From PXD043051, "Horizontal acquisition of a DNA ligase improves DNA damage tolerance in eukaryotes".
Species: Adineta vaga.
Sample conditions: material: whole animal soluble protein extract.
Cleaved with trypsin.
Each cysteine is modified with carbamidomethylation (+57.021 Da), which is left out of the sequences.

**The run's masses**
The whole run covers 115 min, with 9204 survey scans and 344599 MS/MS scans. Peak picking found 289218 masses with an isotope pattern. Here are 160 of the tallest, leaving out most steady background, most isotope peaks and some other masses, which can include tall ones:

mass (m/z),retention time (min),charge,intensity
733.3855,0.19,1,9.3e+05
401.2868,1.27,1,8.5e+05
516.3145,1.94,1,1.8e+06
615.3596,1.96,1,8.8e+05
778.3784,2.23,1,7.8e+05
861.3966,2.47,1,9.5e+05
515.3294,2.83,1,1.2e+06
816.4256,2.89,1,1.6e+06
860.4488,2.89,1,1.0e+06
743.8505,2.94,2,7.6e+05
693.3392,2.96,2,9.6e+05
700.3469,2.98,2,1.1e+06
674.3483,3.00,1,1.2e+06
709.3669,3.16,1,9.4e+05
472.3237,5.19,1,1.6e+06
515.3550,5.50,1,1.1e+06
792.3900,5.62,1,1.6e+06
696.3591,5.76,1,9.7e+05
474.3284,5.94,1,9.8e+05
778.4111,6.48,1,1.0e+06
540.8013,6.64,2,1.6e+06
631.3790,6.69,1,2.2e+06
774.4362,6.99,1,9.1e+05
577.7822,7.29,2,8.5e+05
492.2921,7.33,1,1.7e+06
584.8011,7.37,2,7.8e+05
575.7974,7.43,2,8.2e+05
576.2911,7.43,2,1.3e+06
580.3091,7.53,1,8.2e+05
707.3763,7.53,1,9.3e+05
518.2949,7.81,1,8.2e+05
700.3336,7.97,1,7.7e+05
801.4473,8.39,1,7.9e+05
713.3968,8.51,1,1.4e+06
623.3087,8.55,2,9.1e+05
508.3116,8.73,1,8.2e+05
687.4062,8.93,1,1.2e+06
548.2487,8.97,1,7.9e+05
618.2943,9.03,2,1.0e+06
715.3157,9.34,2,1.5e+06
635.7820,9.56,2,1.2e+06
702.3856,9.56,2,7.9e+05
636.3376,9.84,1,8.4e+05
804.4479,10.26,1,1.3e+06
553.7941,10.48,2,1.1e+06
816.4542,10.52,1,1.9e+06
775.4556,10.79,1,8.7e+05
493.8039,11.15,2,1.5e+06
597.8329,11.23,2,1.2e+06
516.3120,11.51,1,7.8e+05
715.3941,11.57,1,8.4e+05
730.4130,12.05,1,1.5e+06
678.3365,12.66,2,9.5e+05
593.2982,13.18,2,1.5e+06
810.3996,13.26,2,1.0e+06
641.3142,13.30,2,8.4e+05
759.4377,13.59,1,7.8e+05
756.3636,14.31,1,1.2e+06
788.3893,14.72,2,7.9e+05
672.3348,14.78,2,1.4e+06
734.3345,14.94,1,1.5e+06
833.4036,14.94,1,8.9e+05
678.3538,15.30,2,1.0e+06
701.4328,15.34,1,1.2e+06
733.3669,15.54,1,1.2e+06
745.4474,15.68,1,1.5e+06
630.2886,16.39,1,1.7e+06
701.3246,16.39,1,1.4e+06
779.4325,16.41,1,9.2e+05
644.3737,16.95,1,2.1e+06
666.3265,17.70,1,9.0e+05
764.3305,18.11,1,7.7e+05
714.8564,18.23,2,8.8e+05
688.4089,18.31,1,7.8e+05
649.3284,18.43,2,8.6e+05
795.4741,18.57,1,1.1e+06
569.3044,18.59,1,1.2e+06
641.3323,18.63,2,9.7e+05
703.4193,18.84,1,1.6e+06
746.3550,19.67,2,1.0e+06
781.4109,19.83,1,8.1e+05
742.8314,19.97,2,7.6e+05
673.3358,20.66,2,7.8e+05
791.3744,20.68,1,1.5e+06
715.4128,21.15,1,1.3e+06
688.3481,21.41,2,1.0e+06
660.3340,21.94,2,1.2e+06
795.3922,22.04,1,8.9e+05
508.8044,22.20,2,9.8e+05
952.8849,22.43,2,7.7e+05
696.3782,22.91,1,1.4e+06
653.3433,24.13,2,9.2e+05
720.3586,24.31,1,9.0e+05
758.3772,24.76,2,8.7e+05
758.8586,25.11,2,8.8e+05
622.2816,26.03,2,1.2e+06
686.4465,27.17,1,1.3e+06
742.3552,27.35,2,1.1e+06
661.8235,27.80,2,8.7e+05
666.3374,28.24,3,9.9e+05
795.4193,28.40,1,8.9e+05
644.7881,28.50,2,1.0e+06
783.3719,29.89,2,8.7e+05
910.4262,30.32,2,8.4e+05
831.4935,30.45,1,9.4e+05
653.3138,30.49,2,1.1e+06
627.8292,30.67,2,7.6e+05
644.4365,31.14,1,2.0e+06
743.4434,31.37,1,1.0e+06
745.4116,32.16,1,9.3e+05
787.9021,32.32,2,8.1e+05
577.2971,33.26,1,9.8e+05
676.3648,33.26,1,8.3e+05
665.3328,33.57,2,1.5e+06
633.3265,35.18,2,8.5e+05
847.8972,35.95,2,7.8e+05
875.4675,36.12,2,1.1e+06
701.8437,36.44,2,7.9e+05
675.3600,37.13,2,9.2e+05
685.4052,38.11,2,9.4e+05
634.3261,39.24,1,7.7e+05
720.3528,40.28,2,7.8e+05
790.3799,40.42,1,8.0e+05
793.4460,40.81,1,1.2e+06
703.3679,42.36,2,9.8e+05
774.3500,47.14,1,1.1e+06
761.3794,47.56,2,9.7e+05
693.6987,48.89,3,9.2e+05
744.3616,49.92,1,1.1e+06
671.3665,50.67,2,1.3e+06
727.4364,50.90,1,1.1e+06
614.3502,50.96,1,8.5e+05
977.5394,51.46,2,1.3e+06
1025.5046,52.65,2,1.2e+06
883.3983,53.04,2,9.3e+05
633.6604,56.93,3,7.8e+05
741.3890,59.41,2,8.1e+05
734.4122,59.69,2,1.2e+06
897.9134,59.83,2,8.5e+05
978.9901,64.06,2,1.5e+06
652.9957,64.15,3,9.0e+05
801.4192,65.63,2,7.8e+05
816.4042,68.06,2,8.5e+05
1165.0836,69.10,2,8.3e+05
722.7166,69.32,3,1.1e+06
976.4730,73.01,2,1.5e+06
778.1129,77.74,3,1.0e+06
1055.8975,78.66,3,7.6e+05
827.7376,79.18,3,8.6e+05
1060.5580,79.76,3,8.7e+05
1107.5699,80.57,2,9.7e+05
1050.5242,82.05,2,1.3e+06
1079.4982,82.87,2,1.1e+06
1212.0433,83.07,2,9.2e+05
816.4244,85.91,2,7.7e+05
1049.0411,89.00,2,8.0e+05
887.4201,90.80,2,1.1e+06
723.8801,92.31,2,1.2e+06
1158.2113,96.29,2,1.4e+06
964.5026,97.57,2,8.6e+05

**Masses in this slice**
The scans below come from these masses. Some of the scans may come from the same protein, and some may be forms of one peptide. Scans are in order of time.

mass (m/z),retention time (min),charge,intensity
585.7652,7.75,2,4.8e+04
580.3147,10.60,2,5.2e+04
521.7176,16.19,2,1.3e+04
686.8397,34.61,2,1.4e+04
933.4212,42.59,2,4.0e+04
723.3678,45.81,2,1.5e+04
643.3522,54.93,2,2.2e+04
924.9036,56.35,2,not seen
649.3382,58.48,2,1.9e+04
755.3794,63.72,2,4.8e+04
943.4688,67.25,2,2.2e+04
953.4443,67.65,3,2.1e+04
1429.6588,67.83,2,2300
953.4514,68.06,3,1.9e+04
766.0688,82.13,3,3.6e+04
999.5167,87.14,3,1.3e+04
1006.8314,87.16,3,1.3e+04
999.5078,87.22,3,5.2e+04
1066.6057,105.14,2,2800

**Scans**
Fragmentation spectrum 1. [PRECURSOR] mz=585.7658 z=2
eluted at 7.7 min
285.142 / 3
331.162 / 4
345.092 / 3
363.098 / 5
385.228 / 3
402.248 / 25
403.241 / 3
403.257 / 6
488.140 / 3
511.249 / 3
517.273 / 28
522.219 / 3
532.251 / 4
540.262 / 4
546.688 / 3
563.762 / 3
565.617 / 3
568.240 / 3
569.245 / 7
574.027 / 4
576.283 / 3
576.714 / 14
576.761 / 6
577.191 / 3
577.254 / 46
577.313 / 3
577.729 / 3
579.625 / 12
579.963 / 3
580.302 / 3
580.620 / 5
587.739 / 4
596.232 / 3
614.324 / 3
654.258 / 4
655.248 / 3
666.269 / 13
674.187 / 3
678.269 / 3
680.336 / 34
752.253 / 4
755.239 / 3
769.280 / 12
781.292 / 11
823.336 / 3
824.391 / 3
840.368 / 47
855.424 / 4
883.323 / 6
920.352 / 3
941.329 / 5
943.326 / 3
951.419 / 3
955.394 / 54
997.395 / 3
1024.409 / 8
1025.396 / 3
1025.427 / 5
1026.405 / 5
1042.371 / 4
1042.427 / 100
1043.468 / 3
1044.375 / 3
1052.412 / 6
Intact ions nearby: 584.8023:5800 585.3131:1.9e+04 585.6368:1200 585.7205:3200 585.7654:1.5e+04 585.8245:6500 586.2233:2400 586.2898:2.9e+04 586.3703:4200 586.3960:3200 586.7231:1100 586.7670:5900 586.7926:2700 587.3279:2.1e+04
Ranking: {"KSDCYDNIR": "high"}
Peak assignments: 1042.427 -> y8, 955.394 -> y7, 840.368 -> y6, 577.254 -> prec-NH3++, 680.336 -> y5, 517.273 -> y4, 402.248 -> y3, 769.280 -> b6, 1024.409 -> y8-H2O, 883.323 -> b7, 576.761 -> prec-H2O++, 363.098 -> int. SDC, 331.162 -> b3, 654.258 -> b5, 752.253 -> b6-NH3, 1025.396 -> y8-NH3, 823.336 -> y6-NH3

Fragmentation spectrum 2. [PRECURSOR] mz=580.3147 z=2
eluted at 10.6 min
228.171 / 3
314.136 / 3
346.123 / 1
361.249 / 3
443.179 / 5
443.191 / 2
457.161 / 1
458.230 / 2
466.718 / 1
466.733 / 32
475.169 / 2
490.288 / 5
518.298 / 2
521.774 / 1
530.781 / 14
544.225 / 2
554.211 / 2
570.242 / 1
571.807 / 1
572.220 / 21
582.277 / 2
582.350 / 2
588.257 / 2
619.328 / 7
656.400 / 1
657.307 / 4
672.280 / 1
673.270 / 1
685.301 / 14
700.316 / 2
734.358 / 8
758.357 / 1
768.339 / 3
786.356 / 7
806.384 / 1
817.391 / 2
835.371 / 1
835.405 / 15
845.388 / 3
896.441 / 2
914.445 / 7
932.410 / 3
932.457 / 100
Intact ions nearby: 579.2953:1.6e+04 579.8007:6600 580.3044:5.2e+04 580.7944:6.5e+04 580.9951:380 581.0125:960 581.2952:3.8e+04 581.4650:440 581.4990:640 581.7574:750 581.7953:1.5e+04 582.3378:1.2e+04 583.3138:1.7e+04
Ranking: {"VKPTDEEITK": "high"}
Peak assignments: 932.457 -> y8, 466.733 -> y8++, 572.220 -> int. PTDEE, 835.405 -> y7, 685.301 -> int. PTDEEI, 530.781 -> y9++, 734.358 -> y6, 619.328 -> y5, 914.445 -> y8-H2O, 443.179 -> int. PTDE, 490.288 -> y4, 361.249 -> y3, 314.136 -> int. PTD, 228.171 -> b2, 817.391 -> y7-H2O, 475.169 -> int. TDEE, 521.774 -> y9-H2O++, 571.807 -> prec-NH3++, 346.123 -> int. TDE

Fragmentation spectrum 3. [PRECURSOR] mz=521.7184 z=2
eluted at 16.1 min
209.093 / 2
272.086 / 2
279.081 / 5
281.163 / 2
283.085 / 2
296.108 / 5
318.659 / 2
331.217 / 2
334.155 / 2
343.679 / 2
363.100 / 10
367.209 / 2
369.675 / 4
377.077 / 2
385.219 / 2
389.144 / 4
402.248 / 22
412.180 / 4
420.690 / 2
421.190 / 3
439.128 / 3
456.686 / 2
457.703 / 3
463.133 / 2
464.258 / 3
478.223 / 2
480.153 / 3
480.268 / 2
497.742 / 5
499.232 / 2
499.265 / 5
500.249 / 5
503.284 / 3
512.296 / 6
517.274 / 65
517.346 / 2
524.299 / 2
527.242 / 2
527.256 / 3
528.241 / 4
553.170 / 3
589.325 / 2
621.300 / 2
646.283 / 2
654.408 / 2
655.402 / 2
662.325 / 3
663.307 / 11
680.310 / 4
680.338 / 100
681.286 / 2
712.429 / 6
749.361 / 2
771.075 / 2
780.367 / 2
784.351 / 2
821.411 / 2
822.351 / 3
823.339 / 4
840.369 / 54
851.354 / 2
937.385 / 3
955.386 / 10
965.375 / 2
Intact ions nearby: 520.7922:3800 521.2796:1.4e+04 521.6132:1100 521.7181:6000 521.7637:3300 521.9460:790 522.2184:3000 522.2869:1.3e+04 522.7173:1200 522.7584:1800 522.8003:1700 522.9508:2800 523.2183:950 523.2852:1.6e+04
Against scan 1, the neutral mass is about 128.09 Da lighter. Recurring here: scan 1's y3, y4, y5, y6 and y7.
Ranking: {"SDCYDNIR": "high"}
Peak assignments: 680.338 -> y5, 517.274 -> y4, 840.369 -> y6, 402.248 -> y3, 663.307 -> y5-NH3, 955.386 -> y7, 363.100 -> b3, 499.265 -> y4-H2O, 500.249 -> y4-NH3, 823.339 -> y6-NH3, 412.180 -> y6-NH3++, 553.170 -> int. CYDN, 822.351 -> y6-H2O, 662.325 -> y5-H2O, 439.128 -> int. DCY, 937.385 -> y7-H2O, 385.219 -> y3-NH3, 420.690 -> y6++

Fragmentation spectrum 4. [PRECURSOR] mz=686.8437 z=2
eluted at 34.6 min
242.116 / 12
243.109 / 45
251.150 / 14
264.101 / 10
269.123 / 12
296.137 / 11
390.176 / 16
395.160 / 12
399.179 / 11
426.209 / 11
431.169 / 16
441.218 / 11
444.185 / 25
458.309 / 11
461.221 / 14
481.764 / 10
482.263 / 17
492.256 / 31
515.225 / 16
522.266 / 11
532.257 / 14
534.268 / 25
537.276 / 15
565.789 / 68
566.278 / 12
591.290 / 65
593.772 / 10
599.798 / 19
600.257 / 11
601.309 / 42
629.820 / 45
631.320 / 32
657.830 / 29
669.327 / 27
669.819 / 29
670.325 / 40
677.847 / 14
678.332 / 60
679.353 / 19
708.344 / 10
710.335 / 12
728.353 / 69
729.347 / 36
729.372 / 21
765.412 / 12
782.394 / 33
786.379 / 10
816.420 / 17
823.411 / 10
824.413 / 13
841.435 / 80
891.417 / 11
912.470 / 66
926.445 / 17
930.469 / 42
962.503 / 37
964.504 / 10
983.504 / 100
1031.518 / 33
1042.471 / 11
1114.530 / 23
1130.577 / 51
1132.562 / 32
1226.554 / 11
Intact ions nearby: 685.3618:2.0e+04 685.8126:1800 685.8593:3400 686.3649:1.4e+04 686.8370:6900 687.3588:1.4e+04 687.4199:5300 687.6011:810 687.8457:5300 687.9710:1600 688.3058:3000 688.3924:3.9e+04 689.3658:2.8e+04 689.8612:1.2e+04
Ranking: {"NGAFAALHGSWNK": "high"}
Peak assignments: 983.504 -> y9, 841.435 -> y7, 728.353 -> y6, 565.789 -> y10++, 912.470 -> y8, 591.290 -> y5, 678.332 -> prec-NH3++, 1130.577 -> y10, 629.820 -> y12++, 243.109 -> b3, 601.309 -> y11++, 782.394 -> b8, 492.256 -> y9++, 534.268 -> y4, 444.185 -> b5-NH3, 926.445 -> b10, 390.176 -> b4, 515.225 -> b6-NH3, 461.221 -> b5, 532.257 -> b6, 251.150 -> int. LH, 824.413 -> y7-NH3, 710.335 -> y6-H2O, 1226.554 -> b12, 823.411 -> y7-H2O

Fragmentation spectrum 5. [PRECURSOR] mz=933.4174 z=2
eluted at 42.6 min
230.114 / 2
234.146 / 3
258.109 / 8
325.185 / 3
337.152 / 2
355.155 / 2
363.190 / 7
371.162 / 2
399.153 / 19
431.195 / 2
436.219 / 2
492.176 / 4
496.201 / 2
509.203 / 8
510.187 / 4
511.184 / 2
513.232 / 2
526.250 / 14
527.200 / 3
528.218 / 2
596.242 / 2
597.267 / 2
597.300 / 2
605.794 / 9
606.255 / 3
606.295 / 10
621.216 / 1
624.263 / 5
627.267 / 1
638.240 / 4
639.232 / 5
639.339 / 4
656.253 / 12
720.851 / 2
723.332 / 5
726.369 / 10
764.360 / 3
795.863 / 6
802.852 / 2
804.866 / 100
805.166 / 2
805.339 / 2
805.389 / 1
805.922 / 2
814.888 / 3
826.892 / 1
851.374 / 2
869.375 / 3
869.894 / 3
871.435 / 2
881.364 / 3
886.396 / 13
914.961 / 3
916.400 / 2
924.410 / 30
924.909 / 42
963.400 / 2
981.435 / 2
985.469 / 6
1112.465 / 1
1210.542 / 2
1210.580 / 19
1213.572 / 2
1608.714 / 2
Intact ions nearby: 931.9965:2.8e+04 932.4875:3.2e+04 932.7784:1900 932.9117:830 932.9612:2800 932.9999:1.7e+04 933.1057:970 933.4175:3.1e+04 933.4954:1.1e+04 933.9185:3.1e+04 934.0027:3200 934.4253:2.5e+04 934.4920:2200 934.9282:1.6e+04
Ranking: {"QEPGDEPQVCSLYESK": "high"}
Peak assignments: 804.866 -> y14++, 924.909 -> prec-NH3++, 924.410 -> prec-H2O++, 1210.580 -> y10, 399.153 -> int. EPGD, 526.250 -> y4, 886.396 -> y7, 656.253 -> b6, 726.369 -> y6, 606.295 -> y10++ 13C, 605.794 -> y10++, 509.203 -> b5-H2O, 258.109 -> b2, 363.190 -> y3, 795.863 -> y14-H2O++, 985.469 -> y8, 639.232 -> b6-NH3, 624.263 -> int. PGDEPQ, 510.187 -> b5-NH3, 639.339 -> y5, 638.240 -> b6-H2O, 881.364 -> b8, 325.185 -> int. PQV, 869.375 -> y15++, 234.146 -> y2, 337.152 -> b3-H2O, 230.114 -> a2, 355.155 -> b3, 963.400 -> b9-NH3, 496.201 -> int. PGDEP, 1608.714 -> y14

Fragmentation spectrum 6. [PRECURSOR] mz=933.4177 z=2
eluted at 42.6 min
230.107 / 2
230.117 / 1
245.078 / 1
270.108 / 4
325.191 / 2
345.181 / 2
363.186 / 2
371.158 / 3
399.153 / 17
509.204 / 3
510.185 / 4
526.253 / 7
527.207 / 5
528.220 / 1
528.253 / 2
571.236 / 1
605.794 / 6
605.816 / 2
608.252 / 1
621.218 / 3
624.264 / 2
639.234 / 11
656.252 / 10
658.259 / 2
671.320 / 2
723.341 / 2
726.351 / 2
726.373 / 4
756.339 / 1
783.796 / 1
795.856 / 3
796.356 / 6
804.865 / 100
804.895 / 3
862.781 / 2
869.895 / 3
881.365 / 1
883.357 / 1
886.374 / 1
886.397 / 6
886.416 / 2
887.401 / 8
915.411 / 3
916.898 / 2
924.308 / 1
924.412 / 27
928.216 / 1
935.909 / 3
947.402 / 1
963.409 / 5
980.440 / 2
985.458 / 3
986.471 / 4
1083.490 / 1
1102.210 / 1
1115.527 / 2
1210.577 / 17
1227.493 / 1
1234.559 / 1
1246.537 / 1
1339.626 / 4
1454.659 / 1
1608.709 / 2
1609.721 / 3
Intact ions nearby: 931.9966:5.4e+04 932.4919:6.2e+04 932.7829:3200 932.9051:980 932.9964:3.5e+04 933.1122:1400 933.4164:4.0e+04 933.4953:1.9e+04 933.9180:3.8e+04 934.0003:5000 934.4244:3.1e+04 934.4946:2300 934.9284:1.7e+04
The same precursor as scan 5 and at about the same time. The peaks in common include that scan's y4, y6, y7, y8, y10, y10++, y14 and y14++.
Ranking: {"QEPGDEPQVCSLYESK": "high"}
Peak assignments: 804.865 -> y14++, 924.412 -> prec-H2O++, 399.153 -> int. EPGD, 1210.577 -> y10, 639.234 -> b6-NH3, 656.252 -> b6, 526.253 -> y4, 605.794 -> y10++, 886.397 -> y7, 796.356 -> y14-NH3++, 527.207 -> b5, 963.409 -> b9-NH3, 1339.626 -> y11, 510.185 -> b5-NH3, 270.108 -> int. PGD, 726.373 -> y6, 1609.721 -> y14 13C, 509.204 -> b5-H2O, 795.856 -> y14-H2O++, 985.458 -> y8, 363.186 -> y3, 1608.709 -> y14, 345.181 -> y3-H2O, 624.264 -> int. PGDEPQ, 980.440 -> b9, 1454.659 -> y12, 1227.493 -> b11, 230.117 -> a2, 245.078 -> int. DE, 756.339 -> y13++, 881.365 -> b8

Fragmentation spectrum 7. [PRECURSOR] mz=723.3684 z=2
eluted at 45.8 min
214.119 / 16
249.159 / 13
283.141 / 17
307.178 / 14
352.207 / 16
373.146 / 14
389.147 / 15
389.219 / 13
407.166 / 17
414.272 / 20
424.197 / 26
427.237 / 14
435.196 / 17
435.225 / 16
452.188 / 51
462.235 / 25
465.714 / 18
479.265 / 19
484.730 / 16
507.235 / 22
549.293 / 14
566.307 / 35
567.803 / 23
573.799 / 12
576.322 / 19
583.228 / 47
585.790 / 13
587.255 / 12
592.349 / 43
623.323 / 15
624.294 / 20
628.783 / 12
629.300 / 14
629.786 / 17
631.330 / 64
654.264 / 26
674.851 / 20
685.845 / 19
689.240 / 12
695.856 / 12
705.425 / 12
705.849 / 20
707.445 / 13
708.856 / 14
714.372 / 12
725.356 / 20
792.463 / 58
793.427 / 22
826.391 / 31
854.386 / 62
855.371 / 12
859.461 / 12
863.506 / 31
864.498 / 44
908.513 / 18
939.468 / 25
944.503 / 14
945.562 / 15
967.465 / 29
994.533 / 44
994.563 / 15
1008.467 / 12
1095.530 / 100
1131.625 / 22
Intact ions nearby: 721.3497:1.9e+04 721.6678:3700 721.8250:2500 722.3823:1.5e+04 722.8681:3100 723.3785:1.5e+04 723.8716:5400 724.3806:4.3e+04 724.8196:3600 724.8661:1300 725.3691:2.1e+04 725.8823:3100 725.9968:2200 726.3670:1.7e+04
Ranking: {"GQEHMASILQFGK": "high"}
Peak assignments: 1095.530 -> b10, 854.386 -> b8, 792.463 -> y7, 452.188 -> b4, 583.228 -> b5, 994.533 -> y9, 592.349 -> y5, 566.307 -> y10++, 826.391 -> a8, 863.506 -> y8, 967.465 -> b9, 424.197 -> a4, 654.264 -> b6, 939.468 -> a9, 462.235 -> y4-NH3, 479.265 -> y4, 685.845 -> y12-H2O++, 389.219 -> int. LQF, 705.425 -> y6, 714.372 -> prec-H2O++

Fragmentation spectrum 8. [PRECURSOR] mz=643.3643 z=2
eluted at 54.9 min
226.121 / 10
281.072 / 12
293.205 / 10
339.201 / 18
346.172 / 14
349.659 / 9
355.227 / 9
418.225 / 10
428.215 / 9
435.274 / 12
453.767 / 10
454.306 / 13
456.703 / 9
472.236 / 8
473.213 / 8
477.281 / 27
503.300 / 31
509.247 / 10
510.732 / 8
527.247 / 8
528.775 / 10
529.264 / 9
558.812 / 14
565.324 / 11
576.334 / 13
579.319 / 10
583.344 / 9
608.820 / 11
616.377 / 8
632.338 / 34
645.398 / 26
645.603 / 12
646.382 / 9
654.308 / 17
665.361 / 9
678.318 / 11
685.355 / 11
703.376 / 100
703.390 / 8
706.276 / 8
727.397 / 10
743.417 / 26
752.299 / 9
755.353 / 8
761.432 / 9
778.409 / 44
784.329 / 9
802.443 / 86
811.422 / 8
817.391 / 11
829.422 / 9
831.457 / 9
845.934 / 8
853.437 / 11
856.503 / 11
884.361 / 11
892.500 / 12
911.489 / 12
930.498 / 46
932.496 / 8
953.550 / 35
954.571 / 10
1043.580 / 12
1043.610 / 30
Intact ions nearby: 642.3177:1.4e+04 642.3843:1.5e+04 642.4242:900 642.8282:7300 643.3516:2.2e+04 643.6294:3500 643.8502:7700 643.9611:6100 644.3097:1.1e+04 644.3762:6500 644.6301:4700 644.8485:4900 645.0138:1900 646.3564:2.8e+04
Ranking: {"ELLQVAEQISR": "fairly high"}
Peak assignments: 703.376 -> y6, 802.443 -> y7, 930.498 -> y8, 632.338 -> y5, 503.300 -> y4, 454.306 -> int. LLQV, 911.489 -> b8, 1043.580 -> y9, 565.324 -> b5-H2O, 685.355 -> y6-H2O, 583.344 -> b5, 428.215 -> int. QVAE

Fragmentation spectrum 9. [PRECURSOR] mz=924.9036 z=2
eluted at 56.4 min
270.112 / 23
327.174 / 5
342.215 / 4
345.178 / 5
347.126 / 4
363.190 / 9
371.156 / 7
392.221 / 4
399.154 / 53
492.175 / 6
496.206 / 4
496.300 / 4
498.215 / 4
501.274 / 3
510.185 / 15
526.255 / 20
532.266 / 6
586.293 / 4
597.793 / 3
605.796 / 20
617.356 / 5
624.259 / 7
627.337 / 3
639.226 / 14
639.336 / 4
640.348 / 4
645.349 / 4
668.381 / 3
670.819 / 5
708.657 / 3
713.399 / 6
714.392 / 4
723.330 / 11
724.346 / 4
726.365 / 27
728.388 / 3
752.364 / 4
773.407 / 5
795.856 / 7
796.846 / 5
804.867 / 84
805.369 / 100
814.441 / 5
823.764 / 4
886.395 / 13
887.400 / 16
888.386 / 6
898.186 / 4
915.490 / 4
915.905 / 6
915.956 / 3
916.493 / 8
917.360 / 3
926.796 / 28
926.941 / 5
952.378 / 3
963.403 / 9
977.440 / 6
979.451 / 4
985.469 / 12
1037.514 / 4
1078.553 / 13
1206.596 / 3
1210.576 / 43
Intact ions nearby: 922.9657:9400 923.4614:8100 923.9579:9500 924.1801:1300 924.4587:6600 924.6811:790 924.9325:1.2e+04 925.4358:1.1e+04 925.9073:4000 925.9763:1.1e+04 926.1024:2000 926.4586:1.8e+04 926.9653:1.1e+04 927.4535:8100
Compared with scan 5, the neutral mass is about 17.03 Da lighter. The peaks in common include that scan's y4, y5, y6, y7, y8, y10, y10++ and y14++. Shifted by that mass: scan 5's b6 to 639.226.
Ranking: {"[Gln->pyro-Glu]-QEPGDEPQVCSLYESK": "high"}
Peak assignments: 805.369 -> y14++ 13C, 804.867 -> y14++, 399.154 -> int. EPGD, 1210.576 -> y10, 726.365 -> y6, 526.255 -> y4, 605.796 -> y10++, 510.185 -> b5, 639.226 -> b6, 886.395 -> y7, 985.469 -> y8, 963.403 -> b9, 363.190 -> y3, 624.259 -> int. PGDEPQ, 795.856 -> y14-H2O++, 492.175 -> b5-H2O, 915.905 -> prec-H2O++, 345.178 -> y3-H2O, 639.336 -> y5, 496.206 -> int. PGDEP

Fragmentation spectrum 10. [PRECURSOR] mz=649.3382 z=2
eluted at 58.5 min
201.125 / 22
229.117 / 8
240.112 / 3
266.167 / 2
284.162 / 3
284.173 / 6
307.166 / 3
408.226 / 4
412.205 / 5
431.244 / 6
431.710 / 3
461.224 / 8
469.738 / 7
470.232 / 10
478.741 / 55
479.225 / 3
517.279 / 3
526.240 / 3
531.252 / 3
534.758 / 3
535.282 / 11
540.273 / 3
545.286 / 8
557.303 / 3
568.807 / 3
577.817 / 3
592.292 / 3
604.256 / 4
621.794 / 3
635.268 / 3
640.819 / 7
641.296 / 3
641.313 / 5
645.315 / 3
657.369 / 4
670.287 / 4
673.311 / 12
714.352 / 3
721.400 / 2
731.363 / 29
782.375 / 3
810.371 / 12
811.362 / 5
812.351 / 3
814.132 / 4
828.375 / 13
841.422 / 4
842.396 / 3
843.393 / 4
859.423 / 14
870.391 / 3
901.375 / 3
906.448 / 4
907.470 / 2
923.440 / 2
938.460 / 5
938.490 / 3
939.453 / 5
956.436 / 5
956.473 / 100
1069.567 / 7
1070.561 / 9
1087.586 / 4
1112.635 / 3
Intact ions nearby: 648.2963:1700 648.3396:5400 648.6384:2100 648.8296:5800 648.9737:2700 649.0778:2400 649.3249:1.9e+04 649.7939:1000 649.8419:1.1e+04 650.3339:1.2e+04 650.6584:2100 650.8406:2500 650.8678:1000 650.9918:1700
Ranking: {"DILPQWNFHK": "high"}
Peak assignments: 956.473 -> y7, 478.741 -> y7++, 731.363 -> y5, 201.125 -> a2, 859.423 -> y6, 673.311 -> int. PQWNF, 810.371 -> int. PQWNFH, 535.282 -> y8++, 470.232 -> y7-NH3++, 229.117 -> b2, 545.286 -> y4, 1069.567 -> y8, 640.819 -> prec-NH3++, 284.173 -> y2, 431.244 -> y3, 939.453 -> y7-NH3, 842.396 -> y6-NH3, 526.240 -> int. PQWN

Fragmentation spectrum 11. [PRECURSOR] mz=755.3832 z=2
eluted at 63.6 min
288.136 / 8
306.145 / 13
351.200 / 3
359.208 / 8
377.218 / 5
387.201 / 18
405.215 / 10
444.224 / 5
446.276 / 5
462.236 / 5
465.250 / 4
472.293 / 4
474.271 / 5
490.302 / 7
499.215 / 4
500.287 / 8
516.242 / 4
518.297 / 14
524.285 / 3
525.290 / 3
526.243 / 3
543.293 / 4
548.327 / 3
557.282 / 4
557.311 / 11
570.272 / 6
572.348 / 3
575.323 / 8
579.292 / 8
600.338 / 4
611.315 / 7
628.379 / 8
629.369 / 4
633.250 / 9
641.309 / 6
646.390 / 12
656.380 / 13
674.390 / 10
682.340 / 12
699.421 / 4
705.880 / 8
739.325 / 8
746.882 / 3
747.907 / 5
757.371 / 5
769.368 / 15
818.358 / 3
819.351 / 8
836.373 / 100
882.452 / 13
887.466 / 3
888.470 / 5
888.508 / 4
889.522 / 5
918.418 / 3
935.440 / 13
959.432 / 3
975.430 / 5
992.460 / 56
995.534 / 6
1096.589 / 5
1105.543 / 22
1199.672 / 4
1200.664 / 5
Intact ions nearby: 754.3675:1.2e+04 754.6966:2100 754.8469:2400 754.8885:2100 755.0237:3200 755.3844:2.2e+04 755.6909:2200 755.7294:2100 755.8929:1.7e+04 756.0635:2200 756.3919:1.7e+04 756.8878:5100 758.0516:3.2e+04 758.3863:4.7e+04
Ranking: {"GFTVLGVPCNNFGK": "high"}
Peak assignments: 836.373 -> y7, 992.460 -> y9, 1105.543 -> y10, 387.201 -> b4-H2O, 518.297 -> b5, 935.440 -> y8, 306.145 -> b3, 656.380 -> b7-H2O, 646.390 -> a7, 557.311 -> b6-H2O, 674.390 -> b7, 405.215 -> b4, 633.250 -> int. PCNNF, 288.136 -> b3-H2O, 575.323 -> b6, 500.287 -> b5-H2O, 819.351 -> y7-NH3, 739.325 -> y6, 579.292 -> y5, 490.302 -> a5, 377.218 -> a4, 975.430 -> y9-NH3, 465.250 -> y4, 918.418 -> y8-NH3, 351.200 -> y3

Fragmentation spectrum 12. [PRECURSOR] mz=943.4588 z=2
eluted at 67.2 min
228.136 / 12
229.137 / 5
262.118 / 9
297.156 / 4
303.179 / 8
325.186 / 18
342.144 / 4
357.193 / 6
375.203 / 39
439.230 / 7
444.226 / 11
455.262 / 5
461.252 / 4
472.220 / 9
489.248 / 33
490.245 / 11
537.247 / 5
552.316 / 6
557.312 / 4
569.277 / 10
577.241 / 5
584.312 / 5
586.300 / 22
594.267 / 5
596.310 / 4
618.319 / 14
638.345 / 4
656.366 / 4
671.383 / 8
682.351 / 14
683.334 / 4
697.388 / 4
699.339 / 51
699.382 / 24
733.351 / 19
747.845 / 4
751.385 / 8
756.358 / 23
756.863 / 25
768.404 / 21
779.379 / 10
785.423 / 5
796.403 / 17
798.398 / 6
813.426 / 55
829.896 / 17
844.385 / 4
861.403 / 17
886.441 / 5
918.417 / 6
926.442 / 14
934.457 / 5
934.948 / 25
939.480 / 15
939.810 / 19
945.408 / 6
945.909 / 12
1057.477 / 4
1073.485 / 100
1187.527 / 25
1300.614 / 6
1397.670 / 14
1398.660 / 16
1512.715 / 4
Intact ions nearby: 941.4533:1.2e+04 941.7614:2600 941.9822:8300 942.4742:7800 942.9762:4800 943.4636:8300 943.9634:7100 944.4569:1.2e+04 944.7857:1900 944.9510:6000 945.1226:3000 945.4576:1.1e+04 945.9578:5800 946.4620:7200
Ranking: {"NLFNPLNPDNETLDNR": "high"}
Peak assignments: 1073.485 -> y9, 813.426 -> b7, 699.339 -> y12++, 375.203 -> b3, 489.248 -> b4, 1187.527 -> y10, 934.948 -> prec-NH3++, 756.863 -> y13++ 13C, 699.382 -> b6, 756.358 -> y13++, 586.300 -> b5, 325.186 -> int. NPL, 861.403 -> y7, 796.403 -> b7-NH3, 829.896 -> y14++, 682.351 -> b6-NH3, 618.319 -> y5, 1397.670 -> y12, 228.136 -> b2, 569.277 -> b5-NH3, 472.220 -> b4-NH3, 262.118 -> int. FN, 439.230 -> int. NPLN, 1300.614 -> y11, 357.193 -> b3-H2O, 886.441 -> y15++, 594.267 -> y10++, 537.247 -> y9++, 934.457 -> prec-H2O++, 461.252 -> a4, 844.385 -> y7-NH3, 747.845 -> y13-NH3++

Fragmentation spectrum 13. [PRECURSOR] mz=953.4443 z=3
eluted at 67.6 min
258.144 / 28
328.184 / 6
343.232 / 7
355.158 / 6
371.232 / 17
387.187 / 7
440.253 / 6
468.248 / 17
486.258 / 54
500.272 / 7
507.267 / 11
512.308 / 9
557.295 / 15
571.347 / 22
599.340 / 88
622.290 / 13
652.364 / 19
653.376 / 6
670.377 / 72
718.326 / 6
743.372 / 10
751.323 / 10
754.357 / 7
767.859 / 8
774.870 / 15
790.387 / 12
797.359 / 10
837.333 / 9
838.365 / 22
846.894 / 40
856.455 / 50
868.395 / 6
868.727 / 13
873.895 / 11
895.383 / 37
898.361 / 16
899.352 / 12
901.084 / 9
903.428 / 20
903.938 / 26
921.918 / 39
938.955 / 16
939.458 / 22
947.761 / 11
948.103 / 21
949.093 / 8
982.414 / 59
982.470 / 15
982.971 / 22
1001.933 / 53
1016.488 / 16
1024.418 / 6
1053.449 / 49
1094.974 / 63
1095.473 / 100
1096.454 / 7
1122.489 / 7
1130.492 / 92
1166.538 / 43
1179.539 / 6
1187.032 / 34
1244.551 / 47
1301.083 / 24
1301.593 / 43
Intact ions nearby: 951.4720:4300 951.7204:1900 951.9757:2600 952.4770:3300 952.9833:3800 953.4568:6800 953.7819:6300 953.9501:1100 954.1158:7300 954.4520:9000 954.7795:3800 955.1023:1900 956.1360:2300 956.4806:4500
Ranking: {"SAVLDIAWCPHNDNVIASGSEDCTVK": "high"}
Peak assignments: 1095.473 -> y19++ 13C, 1130.492 -> y20++, 599.340 -> b6, 670.377 -> b7, 1094.974 -> y19++, 982.414 -> y9, 486.258 -> b5, 1001.933 -> y18++, 856.455 -> b8, 1053.449 -> y10, 1244.551 -> y22++, 1166.538 -> y11, 1301.593 -> y23++ 13C, 846.894 -> b15++, 921.918 -> y17++, 895.383 -> y8, 1187.032 -> y21++, 258.144 -> b3, 1301.083 -> y23++, 982.971 -> b18++ 13C, 838.365 -> y7, 571.347 -> a6, 939.458 -> b17++ 13C, 948.103 -> prec-NH3+++ 13C, 903.428 -> b16++, 652.364 -> b7-H2O, 468.248 -> b5-H2O, 371.232 -> b4, 938.955 -> b17++, 1016.488 -> b9, 982.470 -> b18++, 622.290 -> y5, 947.761 -> prec-NH3+++, 797.359 -> b14++, 751.323 -> y6, 343.232 -> a4, 328.184 -> int. VLD

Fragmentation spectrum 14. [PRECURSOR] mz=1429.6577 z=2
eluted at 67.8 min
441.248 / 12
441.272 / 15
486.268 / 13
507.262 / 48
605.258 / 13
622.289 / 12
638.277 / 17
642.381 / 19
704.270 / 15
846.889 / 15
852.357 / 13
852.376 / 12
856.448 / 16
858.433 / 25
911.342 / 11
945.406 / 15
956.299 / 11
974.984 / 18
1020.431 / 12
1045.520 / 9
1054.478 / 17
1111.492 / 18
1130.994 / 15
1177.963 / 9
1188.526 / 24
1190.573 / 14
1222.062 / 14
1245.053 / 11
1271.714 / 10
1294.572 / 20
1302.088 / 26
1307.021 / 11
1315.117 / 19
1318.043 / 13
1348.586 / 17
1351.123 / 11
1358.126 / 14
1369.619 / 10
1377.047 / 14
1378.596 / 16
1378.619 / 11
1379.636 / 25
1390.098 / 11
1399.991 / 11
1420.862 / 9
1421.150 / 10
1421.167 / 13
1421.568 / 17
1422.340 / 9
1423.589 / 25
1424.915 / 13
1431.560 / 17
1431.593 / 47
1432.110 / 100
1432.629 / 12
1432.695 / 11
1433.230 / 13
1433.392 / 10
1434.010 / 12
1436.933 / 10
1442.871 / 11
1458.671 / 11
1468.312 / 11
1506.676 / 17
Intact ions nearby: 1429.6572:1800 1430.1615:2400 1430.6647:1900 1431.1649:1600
Same neutral mass as scan 13, at another charge and at about the same time. The peaks in common include scan 13's b8, b15++ and y5.
Ranking: {"SAVLDIAWCPHNDNVIASGSEDCTVK": "low"}
Peak assignments: 507.262 -> y4, 1379.636 -> y13, 1054.478 -> b20++, 856.448 -> b8, 846.889 -> b15++, 605.258 -> y5-NH3, 622.289 -> y5, 1421.150 -> prec-NH3++

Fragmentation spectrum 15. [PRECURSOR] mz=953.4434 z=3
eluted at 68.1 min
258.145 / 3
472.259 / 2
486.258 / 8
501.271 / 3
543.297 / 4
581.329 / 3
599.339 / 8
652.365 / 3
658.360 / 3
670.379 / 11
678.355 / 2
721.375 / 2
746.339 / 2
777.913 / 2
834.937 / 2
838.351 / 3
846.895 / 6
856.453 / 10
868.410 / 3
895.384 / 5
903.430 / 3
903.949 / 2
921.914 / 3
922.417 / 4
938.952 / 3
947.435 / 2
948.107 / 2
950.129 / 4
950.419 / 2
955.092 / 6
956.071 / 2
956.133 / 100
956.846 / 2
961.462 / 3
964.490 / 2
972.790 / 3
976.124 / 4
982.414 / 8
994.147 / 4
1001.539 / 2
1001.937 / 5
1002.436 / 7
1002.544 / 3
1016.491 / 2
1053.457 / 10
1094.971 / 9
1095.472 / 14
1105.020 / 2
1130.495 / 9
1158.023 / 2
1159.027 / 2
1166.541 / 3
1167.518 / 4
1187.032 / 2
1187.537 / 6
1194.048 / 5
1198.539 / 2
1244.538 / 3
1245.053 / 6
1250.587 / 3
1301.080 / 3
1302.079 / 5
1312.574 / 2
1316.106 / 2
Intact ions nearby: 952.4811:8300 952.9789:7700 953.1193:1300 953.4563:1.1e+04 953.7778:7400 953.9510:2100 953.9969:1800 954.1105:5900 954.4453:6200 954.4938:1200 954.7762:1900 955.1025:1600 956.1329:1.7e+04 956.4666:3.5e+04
The same precursor as scan 13 and at about the same time. Shared peaks include scan 13's y11, y17++, y18++, y19++, y20++, y21++, y22++ and y23++.
Ranking: {"SAVLDIAWCPHNDNVIASGSEDCTVK": "high"}
Peak assignments: 1095.472 -> y19++ 13C, 670.379 -> b7, 856.453 -> b8, 1053.457 -> y10, 1094.971 -> y19++, 1130.495 -> y20++, 599.339 -> b6, 982.414 -> y9, 486.258 -> b5, 1002.436 -> y18++ 13C, 846.895 -> b15++, 1187.537 -> y21++ 13C, 895.384 -> y8, 1001.937 -> y18++, 1167.518 -> b22-H2O++, 922.417 -> y17++ 13C, 258.145 -> b3, 1301.080 -> y23++, 581.329 -> b6-H2O, 1166.541 -> y11, 652.365 -> b7-H2O, 903.430 -> b16++, 1250.587 -> b11, 921.914 -> y17++, 938.952 -> b17++, 1244.538 -> y22++, 838.351 -> y7, 1187.032 -> y21++, 1016.491 -> b9, 947.435 -> prec-H2O+++

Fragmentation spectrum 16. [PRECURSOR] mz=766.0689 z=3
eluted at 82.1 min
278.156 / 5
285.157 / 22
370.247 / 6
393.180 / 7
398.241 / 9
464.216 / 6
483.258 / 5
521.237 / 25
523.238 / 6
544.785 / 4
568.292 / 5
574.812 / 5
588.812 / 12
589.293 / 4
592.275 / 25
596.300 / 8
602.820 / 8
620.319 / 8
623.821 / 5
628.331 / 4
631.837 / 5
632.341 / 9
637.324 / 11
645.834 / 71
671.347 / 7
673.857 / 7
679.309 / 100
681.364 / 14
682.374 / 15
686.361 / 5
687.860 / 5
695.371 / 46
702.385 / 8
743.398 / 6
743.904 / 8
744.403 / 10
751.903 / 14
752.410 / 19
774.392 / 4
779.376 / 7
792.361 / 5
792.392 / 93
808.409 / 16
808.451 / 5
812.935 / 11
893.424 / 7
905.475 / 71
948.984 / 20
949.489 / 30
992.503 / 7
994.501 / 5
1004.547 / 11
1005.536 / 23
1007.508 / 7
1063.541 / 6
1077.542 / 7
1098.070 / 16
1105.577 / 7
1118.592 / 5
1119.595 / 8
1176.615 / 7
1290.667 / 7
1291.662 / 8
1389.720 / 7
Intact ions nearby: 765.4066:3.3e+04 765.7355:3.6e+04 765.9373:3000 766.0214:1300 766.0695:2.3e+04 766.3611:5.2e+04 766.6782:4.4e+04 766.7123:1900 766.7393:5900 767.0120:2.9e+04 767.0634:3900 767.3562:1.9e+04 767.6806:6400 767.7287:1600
Ranking: {"VGQIAW[Oxidation]HPSALNVLLSAGGDM[Oxidation]K": "low", "VGQIAWH[Oxidation]PSALNVLLSAGGDM[Oxidation]K": "very low"}
Positional isomers that this scan does not fully resolve.
Peak assignments, assuming the first: 905.475 -> b8, 645.834 -> b12++, 695.371 -> b13++, 285.157 -> b3, 752.410 -> b14++ 13C, 808.409 -> b7, 751.903 -> b14++, 588.812 -> b11++, 637.324 -> b12-NH3++, 744.403 -> b14-NH3++ 13C2, 398.241 -> b4, 743.904 -> b14-NH3++ 13C, 1291.662 -> b12 13C, 1290.667 -> b12, 1176.615 -> b11, 671.347 -> b6, 1389.720 -> b13, 992.503 -> b9, 1063.541 -> b10, 743.398 -> b14-NH3++, 370.247 -> a4, 808.451 -> b15++, 687.860 -> y14-NH3++, 686.361 -> b13-H2O++, 483.258 -> int. PSALN

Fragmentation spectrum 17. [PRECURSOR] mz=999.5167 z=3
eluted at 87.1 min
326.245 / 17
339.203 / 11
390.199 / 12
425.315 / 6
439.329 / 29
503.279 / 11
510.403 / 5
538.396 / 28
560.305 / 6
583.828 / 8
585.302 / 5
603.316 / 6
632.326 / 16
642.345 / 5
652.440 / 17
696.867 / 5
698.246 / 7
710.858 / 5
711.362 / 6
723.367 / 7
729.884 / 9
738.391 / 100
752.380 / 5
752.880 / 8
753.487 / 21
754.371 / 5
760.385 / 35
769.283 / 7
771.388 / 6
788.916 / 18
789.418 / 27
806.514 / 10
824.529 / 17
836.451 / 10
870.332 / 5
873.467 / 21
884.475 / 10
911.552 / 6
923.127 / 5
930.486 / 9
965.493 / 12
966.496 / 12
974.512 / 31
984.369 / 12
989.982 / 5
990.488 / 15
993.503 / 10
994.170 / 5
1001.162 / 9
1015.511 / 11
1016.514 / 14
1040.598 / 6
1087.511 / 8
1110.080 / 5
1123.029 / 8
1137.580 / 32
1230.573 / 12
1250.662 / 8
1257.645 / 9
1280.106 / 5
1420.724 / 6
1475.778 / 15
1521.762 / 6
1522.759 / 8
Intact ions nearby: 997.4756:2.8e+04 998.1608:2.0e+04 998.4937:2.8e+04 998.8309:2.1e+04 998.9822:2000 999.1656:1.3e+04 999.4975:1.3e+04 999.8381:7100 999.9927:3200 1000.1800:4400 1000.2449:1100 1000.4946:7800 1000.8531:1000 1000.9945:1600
Ranking: {"VILLVNTASECGYTPQLYTLQELQDK": "high"}
Peak assignments: 738.391 -> y12++, 760.385 -> y6, 1137.580 -> y9, 974.512 -> y8, 439.329 -> b4, 538.396 -> b5, 789.418 -> y13++ 13C, 873.467 -> y7, 753.487 -> b7, 788.916 -> y13++, 824.529 -> b8, 326.245 -> b3, 652.440 -> b6, 632.326 -> y5, 1475.778 -> y12, 966.496 -> y25+++, 390.199 -> y3, 503.279 -> y4, 339.203 -> int. PQL, 806.514 -> b8-H2O, 993.503 -> prec-H2O+++, 729.884 -> y12-NH3++, 1257.645 -> b12, 1522.759 -> b14 13C, 1250.662 -> y10, 603.316 -> int. PQLYT, 1521.762 -> b14, 911.552 -> b9, 1040.598 -> b10, 1420.724 -> b13, 510.403 -> a5

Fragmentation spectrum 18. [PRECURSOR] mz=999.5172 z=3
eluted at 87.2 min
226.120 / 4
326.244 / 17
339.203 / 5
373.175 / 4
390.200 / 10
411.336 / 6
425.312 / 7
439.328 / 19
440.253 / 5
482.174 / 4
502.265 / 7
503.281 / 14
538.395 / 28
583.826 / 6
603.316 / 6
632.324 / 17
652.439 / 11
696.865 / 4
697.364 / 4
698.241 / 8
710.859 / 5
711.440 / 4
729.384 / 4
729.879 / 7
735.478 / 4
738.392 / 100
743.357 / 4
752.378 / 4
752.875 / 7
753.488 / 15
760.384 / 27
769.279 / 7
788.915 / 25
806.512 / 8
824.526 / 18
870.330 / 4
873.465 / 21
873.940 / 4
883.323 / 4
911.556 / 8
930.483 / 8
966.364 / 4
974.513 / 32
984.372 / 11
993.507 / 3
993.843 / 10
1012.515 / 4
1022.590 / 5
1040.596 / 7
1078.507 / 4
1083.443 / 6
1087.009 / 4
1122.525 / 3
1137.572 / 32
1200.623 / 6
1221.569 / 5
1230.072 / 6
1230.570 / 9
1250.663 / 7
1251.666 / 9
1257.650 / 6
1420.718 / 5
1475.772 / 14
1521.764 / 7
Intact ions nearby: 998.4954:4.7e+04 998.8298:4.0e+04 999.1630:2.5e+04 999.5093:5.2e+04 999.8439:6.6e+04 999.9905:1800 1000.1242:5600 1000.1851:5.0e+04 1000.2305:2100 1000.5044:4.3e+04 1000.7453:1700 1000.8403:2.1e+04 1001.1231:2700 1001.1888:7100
Same precursor as scan 17 and at about the same time. Shared peaks include that scan's y6, y7, y8, y9, y10, y12, y12++ and y13++.
Ranking: {"VILLVNTASECGYTPQLYTLQELQDK": "high"}
Peak assignments: 738.392 -> y12++, 1137.572 -> y9, 974.513 -> y8, 538.395 -> b5, 760.384 -> y6, 788.915 -> y13++, 873.465 -> y7, 439.328 -> b4, 824.526 -> b8, 326.244 -> b3, 632.324 -> y5, 753.488 -> b7, 1475.772 -> y12, 503.281 -> y4, 652.439 -> b6, 390.200 -> y3, 993.843 -> prec-NH3+++, 1230.570 -> y21++ 13C, 1251.666 -> y10 13C, 806.512 -> b8-H2O, 911.556 -> b9, 729.879 -> y12-NH3++, 1521.764 -> b14, 1040.596 -> b10, 1250.663 -> y10, 502.265 -> int. PQLY, 603.316 -> int. PQLYT, 1257.650 -> b12, 1200.623 -> b11, 1230.072 -> y21++, 1022.590 -> b10-H2O, 1420.718 -> b13, 440.253 -> int. TPQL, 339.203 -> int. PQL, 1221.569 -> y21-NH3++, 226.120 -> int. PQ, 743.357 -> y6-NH3, 729.384 -> y12-H2O++, 1087.009 -> y18++, 1078.507 -> y18-NH3++, 482.174 -> int. CGYT, 735.478 -> b7-H2O, 373.175 -> y3-NH3, 993.507 -> prec-H2O+++, 1122.525 -> y19++

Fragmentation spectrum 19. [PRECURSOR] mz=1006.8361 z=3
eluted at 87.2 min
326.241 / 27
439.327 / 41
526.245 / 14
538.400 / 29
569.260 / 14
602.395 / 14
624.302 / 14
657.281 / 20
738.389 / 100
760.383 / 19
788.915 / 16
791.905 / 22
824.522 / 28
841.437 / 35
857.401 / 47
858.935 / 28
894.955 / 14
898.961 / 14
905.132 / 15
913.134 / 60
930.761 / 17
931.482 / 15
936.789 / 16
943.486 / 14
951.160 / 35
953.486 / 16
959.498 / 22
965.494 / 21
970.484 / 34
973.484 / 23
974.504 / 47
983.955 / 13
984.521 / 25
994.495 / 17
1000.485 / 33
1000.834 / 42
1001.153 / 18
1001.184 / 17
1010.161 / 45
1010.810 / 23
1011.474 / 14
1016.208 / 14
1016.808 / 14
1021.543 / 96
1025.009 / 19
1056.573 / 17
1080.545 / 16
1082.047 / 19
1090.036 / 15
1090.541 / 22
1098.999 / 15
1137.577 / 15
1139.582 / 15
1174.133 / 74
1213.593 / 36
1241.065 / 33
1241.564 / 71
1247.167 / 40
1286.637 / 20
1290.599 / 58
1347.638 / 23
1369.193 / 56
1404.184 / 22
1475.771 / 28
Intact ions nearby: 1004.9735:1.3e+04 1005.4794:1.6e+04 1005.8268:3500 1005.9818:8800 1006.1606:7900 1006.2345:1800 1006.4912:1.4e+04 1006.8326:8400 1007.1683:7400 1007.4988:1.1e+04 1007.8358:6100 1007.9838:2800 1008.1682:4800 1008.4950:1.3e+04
Ranking: {"VILLVNTASECGYTPQLYTLQELQDK + a sodium ion in place of a proton (+21.982 Da) (site open)": "low"}
Peak assignments: 738.389 -> y12++, 1241.564 -> y21++ 13C, 1290.599 -> y22++, 1000.834 -> prec-H2O+++, 439.327 -> b4, 1241.065 -> y21++, 538.400 -> b5, 824.522 -> b8, 1475.771 -> y12, 326.241 -> b3, 760.383 -> y6, 788.915 -> y13++, 1137.577 -> y9, 898.961 -> y15++

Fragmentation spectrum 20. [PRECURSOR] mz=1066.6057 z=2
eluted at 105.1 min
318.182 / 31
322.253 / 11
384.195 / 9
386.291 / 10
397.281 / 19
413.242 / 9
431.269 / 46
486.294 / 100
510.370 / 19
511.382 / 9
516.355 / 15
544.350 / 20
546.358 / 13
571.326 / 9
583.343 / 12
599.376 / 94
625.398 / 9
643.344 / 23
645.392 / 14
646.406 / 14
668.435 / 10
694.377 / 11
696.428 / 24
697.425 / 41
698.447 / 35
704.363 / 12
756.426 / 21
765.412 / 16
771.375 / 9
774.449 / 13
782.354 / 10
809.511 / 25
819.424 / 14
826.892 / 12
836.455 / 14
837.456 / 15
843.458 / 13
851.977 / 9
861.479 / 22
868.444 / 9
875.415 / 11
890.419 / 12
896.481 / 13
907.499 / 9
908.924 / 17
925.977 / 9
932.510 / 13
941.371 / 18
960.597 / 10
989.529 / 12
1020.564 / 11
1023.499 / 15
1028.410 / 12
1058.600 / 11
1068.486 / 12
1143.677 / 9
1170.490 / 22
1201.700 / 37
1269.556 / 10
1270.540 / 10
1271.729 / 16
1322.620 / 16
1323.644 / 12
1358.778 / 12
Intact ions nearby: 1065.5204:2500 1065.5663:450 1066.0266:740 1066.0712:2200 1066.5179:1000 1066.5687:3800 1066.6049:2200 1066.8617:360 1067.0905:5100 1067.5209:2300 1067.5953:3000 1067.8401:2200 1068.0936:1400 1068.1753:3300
Ranking: {"FVAIITESAGGGAFLVLPLEK": "high"}
Peak assignments: 486.294 -> y4, 599.376 -> y5, 431.269 -> b4, 698.447 -> y6, 318.182 -> b3, 861.479 -> b8, 756.426 -> b7-H2O, 544.350 -> b5, 1271.729 -> y13, 516.355 -> a5, 645.392 -> b6, 843.458 -> b8-H2O, 932.510 -> b9, 774.449 -> b7, 1358.778 -> y14, 989.529 -> b10, 1143.677 -> y11
Another precursor seems to contribute: GIILIGEIGGNAEEAAAEYLK, charge 2, m/z 1066.07; its peaks: 397.281 -> b4, 694.377 -> y6, 696.428 -> b7, 765.412 -> y7, 809.511 -> b8, 1023.499 -> y9, 1322.620 -> y13

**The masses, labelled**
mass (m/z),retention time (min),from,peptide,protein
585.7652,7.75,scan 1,KSDCYDNIR,Coronin (A0A814JU60)
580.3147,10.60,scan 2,VKPTDEEITK,Glutathione peroxidase (A0A815M6Q1)
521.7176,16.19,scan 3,SDCYDNIR,Coronin (A0A814JU60)
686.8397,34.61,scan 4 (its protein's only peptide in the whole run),NGAFAALHGSWNK,Pyrroloquinoline quinone-dependent pyranose dehydrogenase beta-propeller domain-containing protein (A0A815L015) (rests on one peptide)
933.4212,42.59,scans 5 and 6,QEPGDEPQVCSLYESK,Glutathione peroxidase (A0A815M6Q1)
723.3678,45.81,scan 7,GQEHMASILQFGK,Glutathione peroxidase (A0A815M6Q1)
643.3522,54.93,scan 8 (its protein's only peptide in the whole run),ELLQVAEQISR,Mitochondrial import receptor subunit TOM22 homolog (A0A815UX34) (rests on one peptide)
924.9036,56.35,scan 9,[Gln->pyro-Glu]-QEPGDEPQVCSLYESK,Glutathione peroxidase (A0A815M6Q1)
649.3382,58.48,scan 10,DILPQWNFHK,Glutathione peroxidase (A0A815M6Q1)
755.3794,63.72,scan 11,GFTVLGVPCNNFGK,Glutathione peroxidase (A0A815M6Q1)
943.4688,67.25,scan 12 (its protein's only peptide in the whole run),NLFNPLNPDNETLDNR,a variant or close relative of Transmembrane protein (A0A815DAB7) (rests on one peptide)
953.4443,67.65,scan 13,SAVLDIAWCPHNDNVIASGSEDCTVK,Coronin (A0A814JU60)
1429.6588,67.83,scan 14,SAVLDIAWCPHNDNVIASGSEDCTVK (uncertain),"Coronin (A0A814JU60), if the peptide is right"
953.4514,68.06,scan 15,SAVLDIAWCPHNDNVIASGSEDCTVK,Coronin (A0A814JU60)
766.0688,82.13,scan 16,VGQIAW[Oxidation]HPSALNVLLSAGGDM[Oxidation]K (only a guess),"Coronin (A0A814JU60), if the peptide is right"
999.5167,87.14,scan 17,VILLVNTASECGYTPQLYTLQELQDK,Glutathione peroxidase (A0A815M6Q1)
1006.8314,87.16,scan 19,"VILLVNTASECGYTPQLYTLQELQDK and a sodium ion in place of a proton (+21.982 Da), position not fixed by the fragments (only a guess)","Glutathione peroxidase (A0A815M6Q1), if the peptide is right"
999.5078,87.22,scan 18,VILLVNTASECGYTPQLYTLQELQDK,Glutathione peroxidase (A0A815M6Q1)
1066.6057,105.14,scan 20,FVAIITESAGGGAFLVLPLEK,Coronin (A0A814JU60)

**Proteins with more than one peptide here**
- Scans 1, 3, 13, 15 and 20: 4 peptides of Coronin (XAT740_LOCUS15312, A0A814JU60, Adineta ricciae). These scans cover residues 20-28, 45-65 and 81-106 of its 520 residues. Scans 14 and 16 may belong here too.
- Scans 2, 5, 6, 7, 9, 10, 11, 17 and 18: 6 peptides of Glutathione peroxidase (EDS130_LOCUS36936, A0A815M6Q1, Adineta ricciae). These scans cover residues 27-39, 80-105, 110-139, 169-178 and 195-204 of its 210 residues. Scan 19 may belong here too.